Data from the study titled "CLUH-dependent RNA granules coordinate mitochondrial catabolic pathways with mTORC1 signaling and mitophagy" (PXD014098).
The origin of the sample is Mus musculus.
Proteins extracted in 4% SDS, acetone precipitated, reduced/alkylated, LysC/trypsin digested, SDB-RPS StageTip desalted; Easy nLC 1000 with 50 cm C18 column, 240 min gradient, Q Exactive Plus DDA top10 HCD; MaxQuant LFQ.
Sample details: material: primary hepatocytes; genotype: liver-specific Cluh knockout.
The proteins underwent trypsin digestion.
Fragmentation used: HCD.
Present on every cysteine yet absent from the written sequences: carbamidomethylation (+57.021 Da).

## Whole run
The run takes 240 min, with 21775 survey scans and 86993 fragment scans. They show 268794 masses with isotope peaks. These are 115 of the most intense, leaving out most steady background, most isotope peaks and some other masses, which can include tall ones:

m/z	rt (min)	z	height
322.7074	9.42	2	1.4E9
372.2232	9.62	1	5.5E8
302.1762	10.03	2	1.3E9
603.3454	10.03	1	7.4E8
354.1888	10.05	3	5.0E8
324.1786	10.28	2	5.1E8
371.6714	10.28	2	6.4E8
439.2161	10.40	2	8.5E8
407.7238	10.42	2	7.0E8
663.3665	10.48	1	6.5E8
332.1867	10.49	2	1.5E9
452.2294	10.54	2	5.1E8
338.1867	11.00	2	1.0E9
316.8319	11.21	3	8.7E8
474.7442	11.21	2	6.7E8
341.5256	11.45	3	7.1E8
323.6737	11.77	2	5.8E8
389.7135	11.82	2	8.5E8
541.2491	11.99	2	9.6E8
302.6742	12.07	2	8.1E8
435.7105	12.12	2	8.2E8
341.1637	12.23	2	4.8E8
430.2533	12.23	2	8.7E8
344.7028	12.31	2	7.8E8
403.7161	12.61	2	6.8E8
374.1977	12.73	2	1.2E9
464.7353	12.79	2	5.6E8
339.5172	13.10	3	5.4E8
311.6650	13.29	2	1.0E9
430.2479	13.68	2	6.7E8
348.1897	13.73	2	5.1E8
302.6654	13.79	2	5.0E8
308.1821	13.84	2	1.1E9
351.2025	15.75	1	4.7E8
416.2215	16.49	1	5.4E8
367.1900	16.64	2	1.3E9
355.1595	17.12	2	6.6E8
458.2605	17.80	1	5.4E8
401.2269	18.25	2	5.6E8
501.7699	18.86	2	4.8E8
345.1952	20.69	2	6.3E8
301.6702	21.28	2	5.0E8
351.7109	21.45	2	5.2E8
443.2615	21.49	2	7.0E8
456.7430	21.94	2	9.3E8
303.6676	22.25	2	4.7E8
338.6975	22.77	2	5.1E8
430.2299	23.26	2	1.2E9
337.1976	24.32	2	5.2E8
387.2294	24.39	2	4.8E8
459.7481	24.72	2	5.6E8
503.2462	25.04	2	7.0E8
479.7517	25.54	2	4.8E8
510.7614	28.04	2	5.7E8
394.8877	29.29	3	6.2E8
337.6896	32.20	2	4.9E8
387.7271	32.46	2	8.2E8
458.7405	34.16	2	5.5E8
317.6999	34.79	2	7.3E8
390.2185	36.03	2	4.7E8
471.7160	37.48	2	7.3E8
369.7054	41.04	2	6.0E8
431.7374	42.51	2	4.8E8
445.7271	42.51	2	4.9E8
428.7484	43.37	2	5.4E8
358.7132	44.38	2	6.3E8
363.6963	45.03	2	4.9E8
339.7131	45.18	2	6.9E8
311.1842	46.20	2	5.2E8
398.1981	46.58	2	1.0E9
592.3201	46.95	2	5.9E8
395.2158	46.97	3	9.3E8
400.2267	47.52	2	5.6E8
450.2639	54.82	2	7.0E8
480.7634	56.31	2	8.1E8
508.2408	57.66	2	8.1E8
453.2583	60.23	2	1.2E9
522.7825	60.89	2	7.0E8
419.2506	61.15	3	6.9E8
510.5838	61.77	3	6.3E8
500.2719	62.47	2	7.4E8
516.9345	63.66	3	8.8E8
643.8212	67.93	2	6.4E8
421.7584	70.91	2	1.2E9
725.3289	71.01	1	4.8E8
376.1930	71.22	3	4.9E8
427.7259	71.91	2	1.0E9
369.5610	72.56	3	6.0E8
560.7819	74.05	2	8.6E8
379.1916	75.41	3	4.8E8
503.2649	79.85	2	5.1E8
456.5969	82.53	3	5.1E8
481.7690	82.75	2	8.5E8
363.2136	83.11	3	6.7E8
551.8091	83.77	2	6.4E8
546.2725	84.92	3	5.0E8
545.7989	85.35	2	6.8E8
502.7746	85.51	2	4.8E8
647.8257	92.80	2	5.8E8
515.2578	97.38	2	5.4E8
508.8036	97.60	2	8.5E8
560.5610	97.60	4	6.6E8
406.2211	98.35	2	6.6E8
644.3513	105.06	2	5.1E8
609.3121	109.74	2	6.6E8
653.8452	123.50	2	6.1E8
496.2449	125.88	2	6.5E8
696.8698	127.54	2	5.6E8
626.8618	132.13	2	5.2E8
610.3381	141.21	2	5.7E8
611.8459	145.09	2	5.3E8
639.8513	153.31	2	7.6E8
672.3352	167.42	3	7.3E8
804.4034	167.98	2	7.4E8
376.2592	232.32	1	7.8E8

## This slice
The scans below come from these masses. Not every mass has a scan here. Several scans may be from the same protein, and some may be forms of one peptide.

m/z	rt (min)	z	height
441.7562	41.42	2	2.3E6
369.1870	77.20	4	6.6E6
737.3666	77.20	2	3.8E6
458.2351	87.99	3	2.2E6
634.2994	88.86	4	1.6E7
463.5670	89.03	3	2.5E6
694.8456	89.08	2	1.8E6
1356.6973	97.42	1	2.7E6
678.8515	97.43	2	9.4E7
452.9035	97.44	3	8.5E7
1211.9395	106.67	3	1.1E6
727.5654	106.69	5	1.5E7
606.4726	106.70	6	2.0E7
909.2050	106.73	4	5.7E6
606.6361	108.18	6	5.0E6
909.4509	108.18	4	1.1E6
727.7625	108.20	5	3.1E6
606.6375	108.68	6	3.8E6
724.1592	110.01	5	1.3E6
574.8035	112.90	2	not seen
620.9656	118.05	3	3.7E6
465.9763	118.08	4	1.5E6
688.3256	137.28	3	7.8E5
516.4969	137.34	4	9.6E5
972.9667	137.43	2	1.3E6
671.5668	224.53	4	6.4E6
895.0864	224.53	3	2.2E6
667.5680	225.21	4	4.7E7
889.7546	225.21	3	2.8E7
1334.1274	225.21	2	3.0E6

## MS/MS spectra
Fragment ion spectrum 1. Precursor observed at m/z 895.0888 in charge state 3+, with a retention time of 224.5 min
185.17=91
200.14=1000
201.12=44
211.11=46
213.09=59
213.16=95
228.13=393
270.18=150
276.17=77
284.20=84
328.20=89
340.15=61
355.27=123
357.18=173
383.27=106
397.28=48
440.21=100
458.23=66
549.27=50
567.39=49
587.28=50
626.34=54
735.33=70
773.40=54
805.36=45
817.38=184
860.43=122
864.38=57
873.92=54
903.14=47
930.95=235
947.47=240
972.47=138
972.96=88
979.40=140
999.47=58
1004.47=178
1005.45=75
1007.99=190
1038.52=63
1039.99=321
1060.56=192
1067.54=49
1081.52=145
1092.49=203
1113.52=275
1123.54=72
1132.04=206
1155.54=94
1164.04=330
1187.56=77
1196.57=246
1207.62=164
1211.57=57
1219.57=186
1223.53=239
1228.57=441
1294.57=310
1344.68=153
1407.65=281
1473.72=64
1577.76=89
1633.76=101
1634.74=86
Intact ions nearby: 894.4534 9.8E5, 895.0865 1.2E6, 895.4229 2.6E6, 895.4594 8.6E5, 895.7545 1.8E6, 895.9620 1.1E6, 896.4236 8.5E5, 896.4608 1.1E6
Ranking:
1) NIETFAM[+15.9949]NICEHFLSSFNHVTR - 0.99
Fragment ions: 276.17 y2; 626.34 y5; 773.40 y6; 947.47 y8; 1060.56 y9; 1207.62 y10; 1344.68 y11; 1473.72 y12; 1633.76 y13; 817.38 y13++; 873.92 y14++; 930.95 y15++; 1004.47 y16++; 1039.99 y17++; 1113.52 y18++; 1164.04 y19++; 1228.57 y20++; 228.13 b2; 357.18 b3; 458.23 b4; 1007.99 y17-CH4SO++; 1081.52 y18-CH4SO++; 1132.04 y19-CH4SO++; 1155.54 y19-NH3++; 1196.57 y20-CH4SO++; 1219.57 y20-H2O++; 211.11 b2-NH3; 340.15 b3-NH3; 440.21 b4-H2O; 587.28 b5-H2O; 805.36 b7-H2O; 200.14 a2; 201.12 internal-LS

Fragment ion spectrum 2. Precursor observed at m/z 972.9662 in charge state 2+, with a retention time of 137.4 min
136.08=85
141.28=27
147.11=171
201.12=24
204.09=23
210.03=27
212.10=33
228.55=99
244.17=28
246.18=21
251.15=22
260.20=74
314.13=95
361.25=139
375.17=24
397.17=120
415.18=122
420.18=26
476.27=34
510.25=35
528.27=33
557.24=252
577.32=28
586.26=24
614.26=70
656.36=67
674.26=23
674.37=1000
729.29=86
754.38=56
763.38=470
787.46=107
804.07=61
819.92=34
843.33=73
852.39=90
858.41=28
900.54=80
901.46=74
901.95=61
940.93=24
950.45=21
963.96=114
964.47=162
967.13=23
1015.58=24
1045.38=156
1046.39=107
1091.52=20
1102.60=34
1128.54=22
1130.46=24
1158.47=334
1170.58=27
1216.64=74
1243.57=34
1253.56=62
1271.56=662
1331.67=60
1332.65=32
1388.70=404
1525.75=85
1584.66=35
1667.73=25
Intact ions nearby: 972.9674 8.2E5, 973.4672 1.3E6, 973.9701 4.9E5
Ranking:
1) [+27.9949]-DYLHGDNSDIIPTDTIK - 0.85
2) another sequence or form - 0.15
Fragment ions: 147.11 y1; 260.20 y2; 361.25 y3; 476.27 y4; 577.32 y5; 674.37 y6; 787.46 y7; 900.54 y8; 1015.58 y9; 1102.60 y10; 1216.64 y11; 1331.67 y12; 1388.70 y13; 1525.75 y14; 763.38 y14++; 819.92 y15++; 901.46 y16++; 420.18 b3; 557.24 b4; 614.26 b5; 729.29 b6; 843.33 b7; 1045.38 b9; 1158.47 b10; 1271.56 b11; 656.36 y6-H2O; 754.38 y14-H2O++; 1253.56 b11-H2O; 1667.73 b15-H2O; 586.26 a5; 1243.57 a11; 963.96 p-H2O++; 251.15 internal-LH; 314.13 internal-PTD; 415.18 internal-PTDT; 528.27 internal-PTDTI; 136.08 imm Y; 964.47 p-H2O++ isotope

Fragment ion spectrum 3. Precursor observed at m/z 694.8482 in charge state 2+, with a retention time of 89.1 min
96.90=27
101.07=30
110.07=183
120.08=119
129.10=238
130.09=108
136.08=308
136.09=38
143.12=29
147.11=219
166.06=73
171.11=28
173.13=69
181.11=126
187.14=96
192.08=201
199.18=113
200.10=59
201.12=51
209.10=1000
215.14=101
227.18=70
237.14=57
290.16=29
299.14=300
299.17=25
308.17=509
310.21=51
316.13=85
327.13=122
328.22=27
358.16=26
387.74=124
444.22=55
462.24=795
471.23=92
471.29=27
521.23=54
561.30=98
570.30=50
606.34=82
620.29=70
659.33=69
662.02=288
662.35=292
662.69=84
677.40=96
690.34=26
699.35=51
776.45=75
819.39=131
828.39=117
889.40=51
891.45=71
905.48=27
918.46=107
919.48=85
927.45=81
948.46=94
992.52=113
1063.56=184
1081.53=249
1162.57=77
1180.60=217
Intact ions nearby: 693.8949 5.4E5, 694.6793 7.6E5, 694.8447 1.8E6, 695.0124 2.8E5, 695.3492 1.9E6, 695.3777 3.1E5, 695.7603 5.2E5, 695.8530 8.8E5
Ranking:
1) AHVYVEEVPW[+31.9898]K - 0.90
Fragment ions: 147.11 y1; 462.24 y3; 561.30 y4; 690.34 y5; 819.39 y6; 918.46 y7; 1081.53 y8; 1180.60 y9; 659.33 y10++; 209.10 b2; 308.17 b3; 471.23 b4; 570.30 b5; 699.35 b6; 828.39 b7; 927.45 b8; 129.10 y1-H2O; 130.09 y1-NH3; 444.22 y3-H2O; 1162.57 y9-H2O; 290.16 b3-H2O; 181.11 a2; 237.14 internal-HV; 316.13 internal-PW[+31.9898]; 358.16 internal-VEE; 521.23 internal-YVEE; 110.07 imm H; 136.08 imm Y

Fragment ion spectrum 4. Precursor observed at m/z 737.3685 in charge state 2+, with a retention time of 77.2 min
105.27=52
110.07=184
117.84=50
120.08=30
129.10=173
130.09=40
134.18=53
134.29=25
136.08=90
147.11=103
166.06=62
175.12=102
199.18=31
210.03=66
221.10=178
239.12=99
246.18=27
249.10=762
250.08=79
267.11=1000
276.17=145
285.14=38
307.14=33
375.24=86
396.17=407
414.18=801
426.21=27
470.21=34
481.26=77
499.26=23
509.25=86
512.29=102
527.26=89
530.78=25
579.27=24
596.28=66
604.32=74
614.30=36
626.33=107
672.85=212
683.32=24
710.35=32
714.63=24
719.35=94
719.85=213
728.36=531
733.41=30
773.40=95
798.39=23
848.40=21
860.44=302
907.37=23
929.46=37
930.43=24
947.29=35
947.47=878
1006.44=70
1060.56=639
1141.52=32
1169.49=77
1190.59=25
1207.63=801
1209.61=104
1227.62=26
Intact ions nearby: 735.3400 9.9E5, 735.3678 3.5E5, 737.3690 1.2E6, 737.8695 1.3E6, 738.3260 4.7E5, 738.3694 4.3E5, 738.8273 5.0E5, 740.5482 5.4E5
Relative to scan 1, the neutral mass is about 1209.52 Da lighter. Recurring here: scan 1's y2, y5, y8, y9 and y10.
Ranking:
1) EHFLSSFNHVTR - 0.99
Fragment ions: 175.12 y1; 276.17 y2; 375.24 y3; 512.29 y4; 626.33 y5; 860.44 y7; 947.47 y8; 1060.56 y9; 530.78 y9++; 1207.63 y10; 604.32 y10++; 672.85 y11++; 267.11 b2; 414.18 b3; 527.26 b4; 614.30 b5; 848.40 b7; 929.46 y8-H2O; 1190.59 y10-NH3; 249.10 b2-H2O; 396.17 b3-H2O; 509.25 b4-H2O; 596.28 b5-H2O; 683.32 b6-H2O; 239.12 a2; 728.36 p-H2O++; 285.14 internal-HF; 110.07 imm H; 120.08 imm F

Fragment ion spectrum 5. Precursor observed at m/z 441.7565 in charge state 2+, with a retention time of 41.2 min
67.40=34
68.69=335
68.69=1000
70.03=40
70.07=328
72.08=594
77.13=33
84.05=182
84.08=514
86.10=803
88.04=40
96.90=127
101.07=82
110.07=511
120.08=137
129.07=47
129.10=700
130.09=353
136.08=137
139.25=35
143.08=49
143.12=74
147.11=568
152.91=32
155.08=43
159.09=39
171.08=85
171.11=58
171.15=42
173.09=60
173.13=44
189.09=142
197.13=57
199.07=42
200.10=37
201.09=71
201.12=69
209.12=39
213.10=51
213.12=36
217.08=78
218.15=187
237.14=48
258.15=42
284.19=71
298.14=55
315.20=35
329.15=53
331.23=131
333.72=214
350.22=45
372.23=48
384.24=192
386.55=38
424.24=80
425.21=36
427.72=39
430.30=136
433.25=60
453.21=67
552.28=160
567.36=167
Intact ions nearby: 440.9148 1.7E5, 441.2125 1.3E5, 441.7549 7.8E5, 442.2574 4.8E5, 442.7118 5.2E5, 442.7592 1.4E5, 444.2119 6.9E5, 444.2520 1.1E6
Ranking:
1) N[+0.9840]TVHVLAK - 0.99
Fragment ions: 147.11 y1; 218.15 y2; 331.23 y3; 430.30 y4; 567.36 y5; 284.19 y5++; 333.72 y6++; 384.24 y7++; 217.08 b2; 453.21 b4; 552.28 b5; 129.10 y1-H2O; 130.09 y1-NH3; 201.12 y2-NH3; 199.07 b2-H2O; 298.14 b3-H2O; 88.04 a1; 189.09 a2; 425.21 a4; 433.25 p-NH3++; 237.14 internal-VH; 350.22 internal-HVL; 72.08 imm V; 84.08 imm K-NH3; 86.10 imm L/I; 110.07 imm H

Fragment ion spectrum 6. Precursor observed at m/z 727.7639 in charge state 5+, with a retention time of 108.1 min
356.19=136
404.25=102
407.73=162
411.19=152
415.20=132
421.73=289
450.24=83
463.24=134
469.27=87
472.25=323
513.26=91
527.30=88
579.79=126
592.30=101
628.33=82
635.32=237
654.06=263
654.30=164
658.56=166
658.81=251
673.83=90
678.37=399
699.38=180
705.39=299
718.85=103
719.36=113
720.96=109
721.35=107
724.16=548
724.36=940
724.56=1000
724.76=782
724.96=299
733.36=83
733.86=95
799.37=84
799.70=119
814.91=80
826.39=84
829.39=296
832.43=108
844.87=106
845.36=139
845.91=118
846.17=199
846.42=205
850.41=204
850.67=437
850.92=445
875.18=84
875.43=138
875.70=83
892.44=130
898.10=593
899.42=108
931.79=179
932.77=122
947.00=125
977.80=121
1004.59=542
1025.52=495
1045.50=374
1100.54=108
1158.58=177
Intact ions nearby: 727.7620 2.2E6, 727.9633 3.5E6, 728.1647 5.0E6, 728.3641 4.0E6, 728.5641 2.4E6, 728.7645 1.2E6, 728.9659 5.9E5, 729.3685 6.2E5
Ranking:
1) HVHAFIHTPTGTHFCEVEQMRN[+0.9840]GPPVIHSGIK - 0.65
2) another sequence or form - 0.35
Fragment ions: 404.25 y4; 1004.59 y10; 832.43 y15++; 898.10 y24+++; 931.79 y25+++; 592.30 b5; 705.39 b6; 421.73 b7++; 472.25 b8++; 718.85 b13++; 356.19 b3-H2O; 463.24 b8-H2O++; 724.16 p-H2O^5; 724.36 p-NH3^5; 719.36 b13++ isotope; 724.56 p-NH3^5 isotope; 724.76 p-NH3^5 2nd isotope; 724.96 p-NH3^5 3rd isotope

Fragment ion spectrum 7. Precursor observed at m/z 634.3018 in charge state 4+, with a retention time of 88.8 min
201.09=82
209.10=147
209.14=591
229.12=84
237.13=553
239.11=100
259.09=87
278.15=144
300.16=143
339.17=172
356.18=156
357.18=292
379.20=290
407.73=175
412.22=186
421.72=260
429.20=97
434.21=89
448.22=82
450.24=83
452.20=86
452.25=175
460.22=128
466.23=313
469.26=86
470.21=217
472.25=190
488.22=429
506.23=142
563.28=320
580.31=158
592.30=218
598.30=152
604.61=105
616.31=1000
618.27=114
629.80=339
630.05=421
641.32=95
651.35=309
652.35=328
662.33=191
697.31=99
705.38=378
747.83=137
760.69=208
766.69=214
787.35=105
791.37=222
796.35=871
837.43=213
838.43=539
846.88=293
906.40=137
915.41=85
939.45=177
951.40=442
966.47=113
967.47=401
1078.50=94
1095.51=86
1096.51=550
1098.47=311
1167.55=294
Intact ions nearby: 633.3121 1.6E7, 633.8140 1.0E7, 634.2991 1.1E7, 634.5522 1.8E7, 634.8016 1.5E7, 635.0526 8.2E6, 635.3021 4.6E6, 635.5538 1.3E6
Ranking:
1) HVHAFIHTPTGTHFCEVEQMR - 0.99
Fragment ions: 662.33 y5; 791.37 y6; 951.40 y7; 1098.47 y8; 618.27 y9++; 697.31 y11++; 747.83 y12++; 796.35 y13++; 846.88 y14++; 915.41 y15++; 766.69 y19+++; 237.13 b2; 592.30 b5; 705.38 b6; 421.72 b7++; 472.25 b8++; 906.40 y15-H2O++; 356.18 b3-H2O; 641.32 b12-H2O++; 209.14 a2; 629.80 p-H2O++++; 630.05 p-NH3++++; 209.10 internal-HA; 229.12 internal-EV; 239.11 internal-HT; 300.16 internal-TPT; 339.17 internal-VEQ-H2O; 357.18 internal-VEQ; 469.26 internal-HAFI; 488.22 internal-VEQM

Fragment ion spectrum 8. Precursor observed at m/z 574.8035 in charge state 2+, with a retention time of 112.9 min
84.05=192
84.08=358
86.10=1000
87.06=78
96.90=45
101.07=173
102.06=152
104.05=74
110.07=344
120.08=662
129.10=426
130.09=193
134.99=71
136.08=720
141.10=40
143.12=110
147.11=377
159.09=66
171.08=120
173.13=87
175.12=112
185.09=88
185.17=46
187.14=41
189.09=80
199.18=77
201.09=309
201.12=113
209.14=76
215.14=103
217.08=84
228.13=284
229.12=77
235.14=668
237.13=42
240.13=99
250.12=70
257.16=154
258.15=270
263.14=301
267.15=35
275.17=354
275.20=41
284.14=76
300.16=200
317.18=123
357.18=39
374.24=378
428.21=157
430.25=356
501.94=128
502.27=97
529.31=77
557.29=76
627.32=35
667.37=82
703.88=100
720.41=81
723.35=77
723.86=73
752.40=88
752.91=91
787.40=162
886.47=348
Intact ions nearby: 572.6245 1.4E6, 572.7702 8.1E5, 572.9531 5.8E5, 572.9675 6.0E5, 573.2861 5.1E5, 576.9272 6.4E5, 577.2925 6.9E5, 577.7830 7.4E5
Ranking:
1) VYVEEVPWK - 0.99
Fragment ions: 147.11 y1; 430.25 y3; 529.31 y4; 787.40 y6; 886.47 y7; 263.14 b2; 129.10 y1-H2O; 130.09 y1-NH3; 235.14 a2; 84.05 imm E-H2O; 84.08 imm K-NH3; 102.06 imm E; 136.08 imm Y; 159.09 imm W

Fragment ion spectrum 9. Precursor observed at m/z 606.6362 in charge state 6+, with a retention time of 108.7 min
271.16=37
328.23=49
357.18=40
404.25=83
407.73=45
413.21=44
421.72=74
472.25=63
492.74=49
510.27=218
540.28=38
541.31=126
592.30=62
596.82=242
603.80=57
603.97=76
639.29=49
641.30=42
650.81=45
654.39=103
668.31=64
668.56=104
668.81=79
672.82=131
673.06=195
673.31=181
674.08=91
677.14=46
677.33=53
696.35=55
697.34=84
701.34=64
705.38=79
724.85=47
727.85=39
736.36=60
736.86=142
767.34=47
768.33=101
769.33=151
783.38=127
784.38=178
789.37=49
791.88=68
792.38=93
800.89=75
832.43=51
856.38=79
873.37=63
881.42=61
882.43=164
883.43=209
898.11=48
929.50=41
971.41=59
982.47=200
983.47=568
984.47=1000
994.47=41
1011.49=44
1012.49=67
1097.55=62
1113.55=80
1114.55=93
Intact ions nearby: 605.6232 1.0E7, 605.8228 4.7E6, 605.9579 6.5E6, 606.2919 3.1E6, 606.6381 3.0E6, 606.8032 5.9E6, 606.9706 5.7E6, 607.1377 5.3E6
Relative to scan 7, this peptide measures about 1100.60 Da heavier. The peaks in common include scan 7's b5, b6, b7++ and b8++.
Ranking:
1) HVHAFIHTPTGTHFCEVEQMRN[+0.9840]GPPVIHSGIK - 0.75
2) HVHAFIHTPTGTHFCEVEQ[+0.9840]MRNGPPVIHSGIK - 0.10
3) another sequence or form - 0.15
Fragment ions (top candidate): 404.25 y4; 541.31 y5; 271.16 y5++; 654.39 y6; 898.11 y24+++; 592.30 b5; 705.38 b6; 421.72 b7++; 472.25 b8++; 994.47 b26+++; 603.80 p-NH3^6; 603.97 p-NH3^6 isotope

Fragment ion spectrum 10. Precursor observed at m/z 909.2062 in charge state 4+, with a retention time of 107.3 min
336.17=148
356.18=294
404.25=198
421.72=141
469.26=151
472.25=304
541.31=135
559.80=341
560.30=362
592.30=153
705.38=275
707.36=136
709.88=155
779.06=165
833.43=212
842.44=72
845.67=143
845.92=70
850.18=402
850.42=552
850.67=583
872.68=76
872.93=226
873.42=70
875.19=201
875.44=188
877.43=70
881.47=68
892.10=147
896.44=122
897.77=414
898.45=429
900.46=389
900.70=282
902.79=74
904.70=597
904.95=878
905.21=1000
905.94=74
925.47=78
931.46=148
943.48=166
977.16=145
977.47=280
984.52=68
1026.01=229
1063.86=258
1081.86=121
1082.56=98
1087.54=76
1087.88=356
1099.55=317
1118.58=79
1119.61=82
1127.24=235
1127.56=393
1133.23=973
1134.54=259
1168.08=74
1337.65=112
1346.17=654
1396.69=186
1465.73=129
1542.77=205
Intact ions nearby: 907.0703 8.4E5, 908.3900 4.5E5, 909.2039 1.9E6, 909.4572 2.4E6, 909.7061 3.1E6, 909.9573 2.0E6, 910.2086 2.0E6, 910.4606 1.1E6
Compared with scan 7, the neutral mass is about 1099.62 Da heavier. Recurring here: scan 7's b5, b6, b7++ and b8++. Shifted by that mass, divided by the ion's charge: scan 7's y9++ to 1168.08 (y20++ here), y13++ to 1346.17 (y24++ here), y14++ to 1396.69 (y25++ here), y19+++ to 1133.23 (y30+++ here).
Ranking:
1) HVHAFIHTPTGTHFCEVEQMRNGPPVIHSGIK - 0.90
Fragment ions: 404.25 y4; 541.31 y5; 469.26 y13+++; 881.47 y16++; 1026.01 y18++; 1099.55 y19++; 1168.08 y20++; 779.06 y20+++; 1346.17 y24++; 897.77 y24+++; 1396.69 y25++; 931.46 y25+++; 977.16 y26+++; 1063.86 y28+++; 1087.54 y29+++; 1133.23 y30+++; 850.18 y30++++; 592.30 b5; 705.38 b6; 842.44 b7; 421.72 b7++; 943.48 b8; 472.25 b8++; 1337.65 y24-NH3++; 356.18 b3-H2O; 925.47 b8-H2O; 977.47 b17-H2O++; 904.70 p-H2O++++; 904.95 p-NH3++++; 336.17 internal-HTP; 850.42 y30++++ isotope; 850.67 y30++++ 2nd isotope; 905.21 p-NH3++++ isotope

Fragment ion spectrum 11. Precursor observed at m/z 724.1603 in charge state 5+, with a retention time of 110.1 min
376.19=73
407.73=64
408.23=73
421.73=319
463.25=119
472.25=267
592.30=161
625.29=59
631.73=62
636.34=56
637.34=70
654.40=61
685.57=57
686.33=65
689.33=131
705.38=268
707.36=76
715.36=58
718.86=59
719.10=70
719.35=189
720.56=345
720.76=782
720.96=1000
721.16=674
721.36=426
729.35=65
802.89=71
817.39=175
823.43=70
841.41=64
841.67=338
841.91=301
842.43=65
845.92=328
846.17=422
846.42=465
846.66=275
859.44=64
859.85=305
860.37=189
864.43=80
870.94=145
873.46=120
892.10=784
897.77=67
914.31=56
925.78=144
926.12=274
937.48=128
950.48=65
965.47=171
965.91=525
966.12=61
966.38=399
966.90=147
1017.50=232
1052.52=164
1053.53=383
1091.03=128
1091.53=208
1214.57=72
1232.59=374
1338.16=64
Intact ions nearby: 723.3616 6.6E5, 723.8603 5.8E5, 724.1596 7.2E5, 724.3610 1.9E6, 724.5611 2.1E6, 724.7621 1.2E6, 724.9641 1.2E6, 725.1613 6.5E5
Ranking:
1) HVHAFIHTPTGTHFCEVEQMRN[-17.0265]GPPVIHSGIK - 0.30
2) HVHAFIHTPTGTHFCEVEQ[-17.0265]MRNGPPVIHSGIK - 0.05
3) another sequence or form - 0.65
Fragment ions (top candidate): 654.40 y6; 823.43 y15++; 937.48 y17++; 1017.50 y18++; 1091.03 y19++; 892.10 y24+++; 925.78 y25+++; 592.30 b5; 705.38 b6; 842.43 b7; 421.73 b7++; 472.25 b8++; 718.86 b13++; 463.25 b8-H2O++; 720.56 p-H2O^5; 720.76 p-NH3^5; 720.96 p-NH3^5 isotope; 721.16 p-NH3^5 2nd isotope; 721.36 p-NH3^5 3rd isotope; 1091.53 y19++ isotope

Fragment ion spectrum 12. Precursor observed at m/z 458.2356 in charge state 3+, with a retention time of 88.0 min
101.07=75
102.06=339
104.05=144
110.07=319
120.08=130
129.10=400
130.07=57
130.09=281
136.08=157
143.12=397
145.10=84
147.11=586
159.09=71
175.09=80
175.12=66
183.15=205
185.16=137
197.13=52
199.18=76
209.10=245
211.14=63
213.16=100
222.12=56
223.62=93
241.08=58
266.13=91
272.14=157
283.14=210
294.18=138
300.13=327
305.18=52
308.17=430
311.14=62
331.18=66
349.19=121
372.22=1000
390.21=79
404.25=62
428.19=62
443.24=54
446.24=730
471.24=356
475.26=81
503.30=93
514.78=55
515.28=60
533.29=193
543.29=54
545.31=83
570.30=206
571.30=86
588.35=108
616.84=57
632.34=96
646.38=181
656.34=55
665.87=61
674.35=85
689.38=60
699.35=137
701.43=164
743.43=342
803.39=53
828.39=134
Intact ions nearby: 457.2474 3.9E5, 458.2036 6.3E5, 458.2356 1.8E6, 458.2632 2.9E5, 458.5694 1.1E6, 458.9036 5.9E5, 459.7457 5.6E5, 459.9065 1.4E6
Relative to scan 3, the neutral mass is about 16.00 Da lighter. Recurring here: that scan's b2, b3, b4, b5, b6, b7 and y1. Shifted by that mass: that scan's y3 to 446.24, y4 to 545.31, y5 to 674.35, y6 to 803.39.
Ranking:
1) AHVYVEEVPW[+15.9949]K - 0.75
2) another sequence or form - 0.25
Fragment ions: 147.11 y1; 349.19 y2; 446.24 y3; 223.62 y3++; 545.31 y4; 674.35 y5; 803.39 y6; 209.10 b2; 308.17 b3; 471.24 b4; 570.30 b5; 699.35 b6; 828.39 b7; 129.10 y1-H2O; 130.09 y1-NH3; 331.18 y2-H2O; 656.34 y5-H2O; 443.24 a4; 102.06 imm E; 110.07 imm H; 136.08 imm Y; 159.09 imm W

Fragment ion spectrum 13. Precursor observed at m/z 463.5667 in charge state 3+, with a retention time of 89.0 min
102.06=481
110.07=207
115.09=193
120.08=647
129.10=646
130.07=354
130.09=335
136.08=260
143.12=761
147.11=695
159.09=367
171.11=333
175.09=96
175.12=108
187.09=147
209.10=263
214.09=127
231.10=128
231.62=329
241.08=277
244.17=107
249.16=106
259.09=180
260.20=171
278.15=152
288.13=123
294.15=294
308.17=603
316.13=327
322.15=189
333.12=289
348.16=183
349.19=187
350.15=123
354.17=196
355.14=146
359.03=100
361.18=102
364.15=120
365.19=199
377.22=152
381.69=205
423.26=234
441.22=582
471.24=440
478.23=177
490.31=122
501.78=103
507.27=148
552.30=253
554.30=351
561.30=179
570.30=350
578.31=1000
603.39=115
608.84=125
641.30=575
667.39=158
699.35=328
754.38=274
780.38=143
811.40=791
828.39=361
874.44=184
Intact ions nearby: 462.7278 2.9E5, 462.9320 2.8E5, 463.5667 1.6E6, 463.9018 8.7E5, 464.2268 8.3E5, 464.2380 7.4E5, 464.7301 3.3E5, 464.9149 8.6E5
The same neutral mass as scan 3, at another charge and at about the same time. Shared peaks include that scan's b2, b3, b4, b5, b6, b7, y1 and y4.
Ranking:
1) AHVYVEEVPW[+31.9898]K - 0.90
Fragment ions: 147.11 y1; 365.19 y2; 231.62 y3++; 561.30 y4; 361.18 y8+++; 209.10 b2; 308.17 b3; 471.24 b4; 570.30 b5; 699.35 b6; 828.39 b7; 129.10 y1-H2O; 130.09 y1-NH3; 348.16 y2-NH3; 102.06 imm E; 110.07 imm H; 136.08 imm Y; 159.09 imm W

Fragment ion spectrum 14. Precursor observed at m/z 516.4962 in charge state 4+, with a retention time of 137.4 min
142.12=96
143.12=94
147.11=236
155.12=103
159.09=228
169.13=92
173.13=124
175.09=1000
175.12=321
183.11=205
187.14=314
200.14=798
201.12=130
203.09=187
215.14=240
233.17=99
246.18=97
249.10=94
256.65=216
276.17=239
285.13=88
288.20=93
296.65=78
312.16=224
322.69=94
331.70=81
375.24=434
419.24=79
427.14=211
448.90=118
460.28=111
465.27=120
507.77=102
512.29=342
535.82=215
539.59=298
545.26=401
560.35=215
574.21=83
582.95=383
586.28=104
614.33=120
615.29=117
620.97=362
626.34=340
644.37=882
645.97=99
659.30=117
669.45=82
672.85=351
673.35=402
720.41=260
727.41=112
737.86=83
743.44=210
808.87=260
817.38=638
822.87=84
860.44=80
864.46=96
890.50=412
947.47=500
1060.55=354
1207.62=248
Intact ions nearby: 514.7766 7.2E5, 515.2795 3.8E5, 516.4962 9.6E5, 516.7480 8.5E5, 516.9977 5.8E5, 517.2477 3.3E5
Compared with scan 4, this peptide measures about 589.23 Da heavier. Recurring here: that scan's y3, y4, y5, y7, y8, y9, y10 and y11++.
Ranking:
1) AMNICEHFLSSFNHVTR - 0.99
Fragment ions: 175.12 y1; 276.17 y2; 375.24 y3; 512.29 y4; 256.65 y4++; 626.34 y5; 860.44 y7; 947.47 y8; 1060.55 y9; 1207.62 y10; 672.85 y11++; 448.90 y11+++; 817.38 y13++; 545.26 y13+++; 582.95 y14+++; 620.97 y15+++; 203.09 b2; 808.87 y13-NH3++; 175.09 a2; 173.13 internal-LS-CO; 183.11 internal-LS-H2O; 201.12 internal-LS; 285.13 internal-HF; 427.14 internal-CEH; 673.35 y11++ isotope

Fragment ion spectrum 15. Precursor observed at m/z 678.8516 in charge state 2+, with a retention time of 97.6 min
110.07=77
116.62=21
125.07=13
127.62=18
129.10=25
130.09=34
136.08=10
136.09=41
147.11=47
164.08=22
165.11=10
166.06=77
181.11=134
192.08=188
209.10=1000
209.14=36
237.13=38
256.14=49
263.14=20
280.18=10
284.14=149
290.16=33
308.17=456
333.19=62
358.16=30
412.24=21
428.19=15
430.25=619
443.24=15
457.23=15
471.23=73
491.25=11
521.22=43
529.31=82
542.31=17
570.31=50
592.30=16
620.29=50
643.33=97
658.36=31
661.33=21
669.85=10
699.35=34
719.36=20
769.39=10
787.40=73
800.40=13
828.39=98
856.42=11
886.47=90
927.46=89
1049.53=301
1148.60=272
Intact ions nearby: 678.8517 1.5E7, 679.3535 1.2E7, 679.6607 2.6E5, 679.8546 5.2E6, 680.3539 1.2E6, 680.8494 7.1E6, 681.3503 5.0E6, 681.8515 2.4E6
Relative to scan 13, the neutral mass is about 31.99 Da lighter. Shared peaks include scan 13's b2, b3, b4, b5, b6, b7 and y1. Moved by the same mass: scan 13's y2 to 333.19, y4 to 529.31.
Ranking:
1) AHVYVEEVPWK - 0.99
Fragment ions: 147.11 y1; 333.19 y2; 430.25 y3; 529.31 y4; 658.36 y5; 787.40 y6; 886.47 y7; 1049.53 y8; 1148.60 y9; 643.33 y10++; 209.10 b2; 308.17 b3; 471.23 b4; 570.31 b5; 699.35 b6; 828.39 b7; 927.46 b8; 129.10 y1-H2O; 130.09 y1-NH3; 412.24 y3-H2O; 769.39 y6-H2O; 290.16 b3-H2O; 181.11 a2; 280.18 a3; 443.24 a4; 542.31 a5; 800.40 a7; 669.85 p-H2O++; 209.14 internal-HV-CO; 237.13 internal-HV; 256.14 internal-PW-CO; 263.14 internal-VY; 284.14 internal-PW; 358.16 internal-VEE; 457.23 internal-VEEV; 491.25 internal-VYVE; 521.22 internal-YVEE; 110.07 imm H; 136.08 imm Y

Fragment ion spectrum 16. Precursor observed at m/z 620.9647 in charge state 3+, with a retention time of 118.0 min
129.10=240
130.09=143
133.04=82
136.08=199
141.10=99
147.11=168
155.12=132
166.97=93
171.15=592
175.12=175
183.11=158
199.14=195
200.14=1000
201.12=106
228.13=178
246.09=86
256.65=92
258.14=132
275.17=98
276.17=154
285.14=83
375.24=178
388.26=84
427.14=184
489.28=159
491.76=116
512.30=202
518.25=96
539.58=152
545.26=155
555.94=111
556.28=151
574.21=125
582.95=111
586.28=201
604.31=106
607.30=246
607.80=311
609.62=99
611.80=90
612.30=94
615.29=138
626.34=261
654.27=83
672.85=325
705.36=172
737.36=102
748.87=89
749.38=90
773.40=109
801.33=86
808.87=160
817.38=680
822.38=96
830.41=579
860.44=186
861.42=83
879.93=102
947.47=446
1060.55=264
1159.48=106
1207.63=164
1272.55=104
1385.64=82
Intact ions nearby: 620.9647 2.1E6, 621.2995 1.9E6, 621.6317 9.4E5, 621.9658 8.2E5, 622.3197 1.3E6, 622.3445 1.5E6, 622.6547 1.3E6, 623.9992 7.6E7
Against scan 14, the neutral mass is about 202.08 Da lighter. Recurring here: that scan's y7, y8, y9, y10, y11++, y13++, y13+++ and y14+++.
Ranking:
1) NICEHFLSSFNHVTR - 0.99
Fragment ions: 175.12 y1; 276.17 y2; 375.24 y3; 512.30 y4; 256.65 y4++; 626.34 y5; 773.40 y6; 860.44 y7; 947.47 y8; 1060.55 y9; 1207.63 y10; 604.31 y10++; 672.85 y11++; 737.36 y12++; 817.38 y13++; 545.26 y13+++; 582.95 y14+++; 228.13 b2; 654.27 b5; 801.33 b6; 808.87 y13-NH3++; 200.14 a2; 615.29 p-NH3+++; 183.11 internal-LS-H2O; 201.12 internal-LS; 285.14 internal-HF; 427.14 internal-CEH; 574.21 internal-CEHF; 133.04 imm C(cam)

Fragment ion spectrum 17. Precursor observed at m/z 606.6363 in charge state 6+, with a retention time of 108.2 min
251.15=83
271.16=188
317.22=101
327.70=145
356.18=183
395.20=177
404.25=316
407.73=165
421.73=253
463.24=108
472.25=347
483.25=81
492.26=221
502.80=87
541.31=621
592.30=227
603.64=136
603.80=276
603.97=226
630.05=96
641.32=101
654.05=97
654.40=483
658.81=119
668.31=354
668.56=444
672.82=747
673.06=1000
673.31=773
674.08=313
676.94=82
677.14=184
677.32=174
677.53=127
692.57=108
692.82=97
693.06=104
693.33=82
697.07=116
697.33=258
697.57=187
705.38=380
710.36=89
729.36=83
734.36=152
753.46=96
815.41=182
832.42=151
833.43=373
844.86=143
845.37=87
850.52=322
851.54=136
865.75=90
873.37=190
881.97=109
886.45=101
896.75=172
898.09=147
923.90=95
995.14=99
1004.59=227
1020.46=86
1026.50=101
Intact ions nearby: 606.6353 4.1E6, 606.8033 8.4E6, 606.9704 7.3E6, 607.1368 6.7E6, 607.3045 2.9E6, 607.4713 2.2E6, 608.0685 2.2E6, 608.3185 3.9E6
Against scan 10, the neutral mass is about 0.98 Da heavier. The peaks in common include scan 10's b5, b6, b7++, b8++, y4 and y5. Shifted by that mass, divided by the ion's charge: that scan's y16++ to 881.97, y18++ to 1026.50, y24+++ to 898.09.
Ranking:
1) HVHAFIHTPTGTHFCEVEQMRN[+0.9840]GPPVIHSGIK - 0.90
2) HVHAFIHTPTGTHFCEVEQ[+0.9840]MRNGPPVIHSGIK - 0.05
Fragment ions (top candidate): 317.22 y3; 404.25 y4; 541.31 y5; 271.16 y5++; 654.40 y6; 327.70 y6++; 753.46 y7; 850.52 y8; 1004.59 y10; 502.80 y10++; 881.97 y16++; 1026.50 y18++; 865.75 y23+++; 898.09 y24+++; 592.30 b5; 705.38 b6; 421.73 b7++; 472.25 b8++; 896.75 b23+++; 356.18 b3-H2O; 463.24 b8-H2O++; 603.64 p-H2O^6; 603.80 p-NH3^6; 395.20 internal-IHSG; 603.97 p-NH3^6 isotope

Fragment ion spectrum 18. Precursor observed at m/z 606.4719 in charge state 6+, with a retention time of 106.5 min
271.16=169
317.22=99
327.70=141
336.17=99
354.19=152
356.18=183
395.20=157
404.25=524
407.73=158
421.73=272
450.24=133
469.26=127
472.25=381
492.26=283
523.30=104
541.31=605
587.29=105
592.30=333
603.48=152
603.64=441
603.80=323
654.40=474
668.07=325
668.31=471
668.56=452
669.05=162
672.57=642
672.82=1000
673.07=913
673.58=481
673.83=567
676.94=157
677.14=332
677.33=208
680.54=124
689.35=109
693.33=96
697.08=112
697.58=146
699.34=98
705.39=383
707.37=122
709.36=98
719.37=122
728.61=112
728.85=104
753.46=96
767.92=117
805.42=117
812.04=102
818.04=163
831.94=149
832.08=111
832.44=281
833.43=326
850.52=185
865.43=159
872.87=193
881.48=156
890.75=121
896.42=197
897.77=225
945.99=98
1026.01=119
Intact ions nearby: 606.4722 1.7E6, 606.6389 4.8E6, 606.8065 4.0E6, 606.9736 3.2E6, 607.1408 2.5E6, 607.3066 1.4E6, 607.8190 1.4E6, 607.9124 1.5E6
Same neutral mass as scan 10, at another charge. Recurring here: scan 10's b7++, b8++, y4, y5, y13+++, y16++, y18++ and y24+++.
Ranking:
1) HVHAFIHTPTGTHFCEVEQMRNGPPVIHSGIK - 0.99
Fragment ions: 317.22 y3; 404.25 y4; 541.31 y5; 271.16 y5++; 654.40 y6; 327.70 y6++; 753.46 y7; 850.52 y8; 469.26 y13+++; 831.94 y15++; 881.48 y16++; 945.99 y17++; 1026.01 y18++; 865.43 y23+++; 897.77 y24+++; 592.30 b5; 705.39 b6; 421.73 b7++; 472.25 b8++; 896.42 b23+++; 523.30 y5-H2O; 356.18 b3-H2O; 603.48 p-H2O^6; 603.64 p-NH3^6; 336.17 internal-HTP; 395.20 internal-IHSG; 603.80 p-NH3^6 isotope; 832.44 y15++ isotope

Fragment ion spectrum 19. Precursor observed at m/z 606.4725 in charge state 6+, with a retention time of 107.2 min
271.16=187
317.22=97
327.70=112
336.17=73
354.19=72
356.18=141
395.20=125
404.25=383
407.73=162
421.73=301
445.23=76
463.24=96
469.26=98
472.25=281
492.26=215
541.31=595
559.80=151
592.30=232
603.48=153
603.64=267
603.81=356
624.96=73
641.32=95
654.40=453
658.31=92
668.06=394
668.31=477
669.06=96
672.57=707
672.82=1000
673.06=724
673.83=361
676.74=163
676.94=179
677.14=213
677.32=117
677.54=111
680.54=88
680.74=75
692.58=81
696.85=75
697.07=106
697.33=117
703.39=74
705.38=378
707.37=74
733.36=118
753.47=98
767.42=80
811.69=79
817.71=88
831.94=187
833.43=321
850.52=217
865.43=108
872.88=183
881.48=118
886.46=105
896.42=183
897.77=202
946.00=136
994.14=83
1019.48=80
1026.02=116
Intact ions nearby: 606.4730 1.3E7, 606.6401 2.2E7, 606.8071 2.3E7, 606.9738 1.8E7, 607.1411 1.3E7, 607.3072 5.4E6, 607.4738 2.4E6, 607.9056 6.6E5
The same precursor as scan 18. Shared peaks include that scan's y8, y13+++, y15++, y16++, y17++, y18++, y23+++ and y24+++.
Ranking:
1) HVHAFIHTPTGTHFCEVEQMRNGPPVIHSGIK - 0.99
Fragment ions: 317.22 y3; 404.25 y4; 541.31 y5; 271.16 y5++; 654.40 y6; 327.70 y6++; 753.47 y7; 850.52 y8; 703.39 y13++; 469.26 y13+++; 767.42 y14++; 831.94 y15++; 881.48 y16++; 946.00 y17++; 1026.02 y18++; 733.36 y19+++; 865.43 y23+++; 897.77 y24+++; 445.23 b4; 592.30 b5; 705.38 b6; 421.73 b7++; 472.25 b8++; 624.96 b16+++; 896.42 b23+++; 994.14 b26+++; 356.18 b3-H2O; 463.24 b8-H2O++; 603.48 p-H2O^6; 603.64 p-NH3^6; 336.17 internal-HTP; 395.20 internal-IHSG; 603.81 p-NH3^6 isotope

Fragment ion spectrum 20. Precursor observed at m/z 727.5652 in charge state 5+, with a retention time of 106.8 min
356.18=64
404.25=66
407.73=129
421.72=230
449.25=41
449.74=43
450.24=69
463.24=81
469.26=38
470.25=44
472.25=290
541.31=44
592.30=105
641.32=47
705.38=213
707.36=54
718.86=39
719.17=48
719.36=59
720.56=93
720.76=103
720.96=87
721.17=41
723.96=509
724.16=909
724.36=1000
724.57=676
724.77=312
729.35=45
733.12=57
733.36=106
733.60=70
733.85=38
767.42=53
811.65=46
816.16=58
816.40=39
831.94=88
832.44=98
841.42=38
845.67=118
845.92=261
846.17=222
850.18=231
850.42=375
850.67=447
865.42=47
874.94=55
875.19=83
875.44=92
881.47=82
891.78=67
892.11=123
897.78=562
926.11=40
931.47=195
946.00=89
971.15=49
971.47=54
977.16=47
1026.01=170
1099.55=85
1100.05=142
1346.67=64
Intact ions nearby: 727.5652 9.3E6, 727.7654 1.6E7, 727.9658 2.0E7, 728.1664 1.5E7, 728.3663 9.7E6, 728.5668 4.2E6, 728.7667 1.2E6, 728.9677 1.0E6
The same neutral mass as scan 19, at another charge and at about the same time. The peaks in common include that scan's y14++, y15++, y16++, y17++, y18++, y19+++, y23+++ and y24+++.
Ranking:
1) HVHAFIHTPTGTHFCEVEQMRNGPPVIHSGIK - 0.90
Fragment ions: 404.25 y4; 541.31 y5; 767.42 y14++; 831.94 y15++; 881.47 y16++; 946.00 y17++; 1026.01 y18++; 1099.55 y19++; 733.36 y19+++; 865.42 y23+++; 897.78 y24+++; 931.47 y25+++; 592.30 b5; 705.38 b6; 421.72 b7++; 472.25 b8++; 718.86 b13++; 356.18 b3-H2O; 463.24 b8-H2O++; 723.96 p-H2O^5; 724.16 p-NH3^5; 449.25 internal-IHTP; 469.26 internal-HAFI; 719.36 b13++ isotope; 724.36 p-NH3^5 isotope; 724.57 p-NH3^5 2nd isotope; 724.77 p-NH3^5 3rd isotope; 832.44 y15++ isotope; 1100.05 y19++ isotope

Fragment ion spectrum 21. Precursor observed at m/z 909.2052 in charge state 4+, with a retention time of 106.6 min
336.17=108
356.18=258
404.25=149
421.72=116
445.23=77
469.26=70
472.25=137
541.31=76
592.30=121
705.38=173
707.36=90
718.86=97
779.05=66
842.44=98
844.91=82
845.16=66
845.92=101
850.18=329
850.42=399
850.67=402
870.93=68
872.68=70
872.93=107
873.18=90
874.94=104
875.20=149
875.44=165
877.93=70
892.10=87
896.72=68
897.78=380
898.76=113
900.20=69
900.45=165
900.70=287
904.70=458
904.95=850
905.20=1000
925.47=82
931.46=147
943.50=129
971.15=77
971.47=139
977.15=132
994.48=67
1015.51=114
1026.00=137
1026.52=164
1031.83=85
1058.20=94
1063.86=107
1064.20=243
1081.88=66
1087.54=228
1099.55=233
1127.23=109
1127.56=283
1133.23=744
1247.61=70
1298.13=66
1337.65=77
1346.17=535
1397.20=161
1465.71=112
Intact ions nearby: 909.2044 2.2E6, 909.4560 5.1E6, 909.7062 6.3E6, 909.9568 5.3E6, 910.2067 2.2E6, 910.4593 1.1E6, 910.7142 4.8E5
The same neutral mass as scan 19, in a different charge state. Recurring here: scan 19's b6, b7++, b8++, y4, y5, y13+++, y18++ and y24+++.
Ranking:
1) HVHAFIHTPTGTHFCEVEQMRNGPPVIHSGIK - 0.90
Fragment ions: 404.25 y4; 541.31 y5; 469.26 y13+++; 1026.00 y18++; 1099.55 y19++; 779.05 y20+++; 1346.17 y24++; 897.78 y24+++; 931.46 y25+++; 977.15 y26+++; 1063.86 y28+++; 1087.54 y29+++; 1133.23 y30+++; 850.18 y30++++; 874.94 y31++++; 445.23 b4; 592.30 b5; 705.38 b6; 842.44 b7; 421.72 b7++; 943.50 b8; 472.25 b8++; 718.86 b13++; 1031.83 b27+++; 1337.65 y24-NH3++; 356.18 b3-H2O; 925.47 b8-H2O; 904.70 p-H2O++++; 904.95 p-NH3++++; 336.17 internal-HTP; 850.42 y30++++ isotope; 850.67 y30++++ 2nd isotope; 905.20 p-NH3++++ isotope; 1064.20 y28+++ isotope

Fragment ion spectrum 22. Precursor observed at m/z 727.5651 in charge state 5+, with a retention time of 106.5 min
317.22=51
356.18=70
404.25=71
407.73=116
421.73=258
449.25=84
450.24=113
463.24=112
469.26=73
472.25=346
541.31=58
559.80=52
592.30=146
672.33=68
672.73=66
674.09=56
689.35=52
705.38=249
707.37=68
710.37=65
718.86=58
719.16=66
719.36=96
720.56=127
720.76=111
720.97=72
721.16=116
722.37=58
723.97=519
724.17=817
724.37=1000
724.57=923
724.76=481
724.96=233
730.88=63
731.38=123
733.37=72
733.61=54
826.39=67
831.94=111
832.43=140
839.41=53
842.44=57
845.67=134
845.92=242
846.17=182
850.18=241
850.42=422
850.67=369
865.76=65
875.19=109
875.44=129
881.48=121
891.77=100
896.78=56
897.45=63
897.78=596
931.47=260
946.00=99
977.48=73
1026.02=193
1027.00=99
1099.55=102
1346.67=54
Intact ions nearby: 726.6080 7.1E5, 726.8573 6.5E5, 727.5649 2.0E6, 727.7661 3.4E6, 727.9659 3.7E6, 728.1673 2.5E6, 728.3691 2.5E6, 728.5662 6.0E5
The same precursor as scan 20 and at about the same time. Recurring here: that scan's y15++, y16++, y17++, y18++, y19++, y19+++, y24+++ and y25+++.
Ranking:
1) HVHAFIHTPTGTHFCEVEQMRNGPPVIHSGIK - 0.90
Fragment ions: 317.22 y3; 404.25 y4; 541.31 y5; 831.94 y15++; 881.48 y16++; 946.00 y17++; 1026.02 y18++; 1099.55 y19++; 733.37 y19+++; 897.78 y24+++; 931.47 y25+++; 592.30 b5; 705.38 b6; 842.44 b7; 421.73 b7++; 472.25 b8++; 718.86 b13++; 356.18 b3-H2O; 463.24 b8-H2O++; 723.97 p-H2O^5; 724.17 p-NH3^5; 469.26 internal-HAFI; 719.36 b13++ isotope; 724.37 p-NH3^5 isotope; 724.57 p-NH3^5 2nd isotope; 724.76 p-NH3^5 3rd isotope

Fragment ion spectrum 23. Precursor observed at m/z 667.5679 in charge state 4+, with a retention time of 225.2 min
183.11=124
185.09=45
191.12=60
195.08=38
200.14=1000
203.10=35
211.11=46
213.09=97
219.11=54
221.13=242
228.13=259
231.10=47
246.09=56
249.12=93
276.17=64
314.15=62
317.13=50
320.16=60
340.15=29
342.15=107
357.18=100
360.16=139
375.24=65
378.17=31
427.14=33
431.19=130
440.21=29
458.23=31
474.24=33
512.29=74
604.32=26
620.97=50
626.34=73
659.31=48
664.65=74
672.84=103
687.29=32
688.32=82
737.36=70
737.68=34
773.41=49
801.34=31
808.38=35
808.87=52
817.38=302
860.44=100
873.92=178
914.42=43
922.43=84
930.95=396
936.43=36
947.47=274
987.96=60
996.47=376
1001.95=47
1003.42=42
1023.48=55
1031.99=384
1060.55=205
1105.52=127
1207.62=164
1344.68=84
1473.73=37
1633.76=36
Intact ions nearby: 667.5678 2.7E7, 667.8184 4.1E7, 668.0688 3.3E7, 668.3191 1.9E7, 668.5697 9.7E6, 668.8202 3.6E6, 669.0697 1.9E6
Relative to scan 1, this peptide measures about 16.00 Da lighter. Shared peaks include that scan's y9, y10, y11, y12, y13, y13++, y14++ and y15++. Moved by the same mass, divided by the ion's charge: scan 1's y16++ to 996.47, y17++ to 1031.99, y18++ to 1105.52.
Ranking:
1) NIETFAMNICEHFLSSFNHVTR - 0.99
Fragment ions: 276.17 y2; 375.24 y3; 512.29 y4; 626.34 y5; 773.41 y6; 860.44 y7; 947.47 y8; 474.24 y8++; 1060.55 y9; 1207.62 y10; 604.32 y10++; 1344.68 y11; 672.84 y11++; 1473.73 y12; 1633.76 y13; 817.38 y13++; 873.92 y14++; 930.95 y15++; 620.97 y15+++; 996.47 y16++; 664.65 y16+++; 1031.99 y17++; 688.32 y17+++; 1105.52 y18++; 228.13 b2; 357.18 b3; 458.23 b4; 808.38 y13-H2O++; 808.87 y13-NH3++; 922.43 y15-NH3++; 987.96 y16-NH3++; 1023.48 y17-NH3++; 211.11 b2-NH3; 340.15 b3-NH3; 440.21 b4-H2O; 659.31 b6-NH3; 200.14 a2; 191.12 internal-FA-CO; 203.10 internal-ET-CO; 213.09 internal-ET-H2O; 219.11 internal-FA; 221.13 internal-TF-CO; 231.10 internal-ET; 246.09 internal-MN; 249.12 internal-TF; 317.13 internal-AMN; 320.16 internal-TFA; 360.16 internal-ETF-H2O; 378.17 internal-ETF; 427.14 internal-CEH

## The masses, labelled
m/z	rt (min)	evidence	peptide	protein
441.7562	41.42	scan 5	N[+0.9840]TVHVLAK	Uox
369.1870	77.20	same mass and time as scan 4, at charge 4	EHFLSSFNHVTR	Uox
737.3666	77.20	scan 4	EHFLSSFNHVTR	Uox
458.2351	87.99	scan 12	AHVYVEEVPW[+15.9949]K (uncertain)	Uox, if the peptide is right
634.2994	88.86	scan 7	HVHAFIHTPTGTHFCEVEQMR	Uox
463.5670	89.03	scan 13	AHVYVEEVPW[+31.9898]K	Uox
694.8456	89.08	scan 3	AHVYVEEVPW[+31.9898]K	Uox
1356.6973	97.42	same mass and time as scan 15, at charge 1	AHVYVEEVPWK	Uox
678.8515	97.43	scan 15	AHVYVEEVPWK	Uox
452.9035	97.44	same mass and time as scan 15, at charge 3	AHVYVEEVPWK	Uox
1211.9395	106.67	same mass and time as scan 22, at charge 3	HVHAFIHTPTGTHFCEVEQMRNGPPVIHSGIK	Uox
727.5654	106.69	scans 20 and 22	HVHAFIHTPTGTHFCEVEQMRNGPPVIHSGIK	Uox
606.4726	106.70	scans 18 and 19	HVHAFIHTPTGTHFCEVEQMRNGPPVIHSGIK	Uox
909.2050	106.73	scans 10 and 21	HVHAFIHTPTGTHFCEVEQMRNGPPVIHSGIK	Uox
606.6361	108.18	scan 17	HVHAFIHTPTGTHFCEVEQMRN[+0.9840]GPPVIHSGIK (site uncertain)	Uox
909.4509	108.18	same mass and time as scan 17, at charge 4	HVHAFIHTPTGTHFCEVEQMRN[+0.9840]GPPVIHSGIK (site uncertain)	Uox
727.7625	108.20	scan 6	HVHAFIHTPTGTHFCEVEQMRN[+0.9840]GPPVIHSGIK (uncertain)	Uox, if the peptide is right
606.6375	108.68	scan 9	HVHAFIHTPTGTHFCEVEQMRN[+0.9840]GPPVIHSGIK (site uncertain)	Uox
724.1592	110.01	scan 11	HVHAFIHTPTGTHFCEVEQMRN[-17.0265]GPPVIHSGIK (only a guess)	Uox, if the peptide is right
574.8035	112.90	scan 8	VYVEEVPWK	Uox
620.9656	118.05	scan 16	NICEHFLSSFNHVTR	Uox
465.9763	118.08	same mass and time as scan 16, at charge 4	NICEHFLSSFNHVTR	Uox
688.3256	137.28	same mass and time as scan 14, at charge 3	AMNICEHFLSSFNHVTR	Uox
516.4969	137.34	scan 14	AMNICEHFLSSFNHVTR	Uox
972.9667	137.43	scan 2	[+27.9949]-DYLHGDNSDIIPTDTIK	Uox
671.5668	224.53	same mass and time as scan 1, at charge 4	NIETFAM[+15.9949]NICEHFLSSFNHVTR	Uox
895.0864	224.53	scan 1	NIETFAM[+15.9949]NICEHFLSSFNHVTR	Uox
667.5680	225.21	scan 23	NIETFAMNICEHFLSSFNHVTR	Uox
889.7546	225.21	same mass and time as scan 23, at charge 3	NIETFAMNICEHFLSSFNHVTR	Uox
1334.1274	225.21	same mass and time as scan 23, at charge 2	NIETFAMNICEHFLSSFNHVTR	Uox

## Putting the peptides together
- Scans 1, 2, 3, 4, 5, 7, 8, 9, 10, 13, 14, 15, 16, 17, 18, 19, 20, 21, 22 and 23: 10 peptides of Uricase (Uox, P25688). These scans cover residues 56-80, 86-118 and 127-158 of its 303 residues. Scans 6, 11 and 12 may belong here too.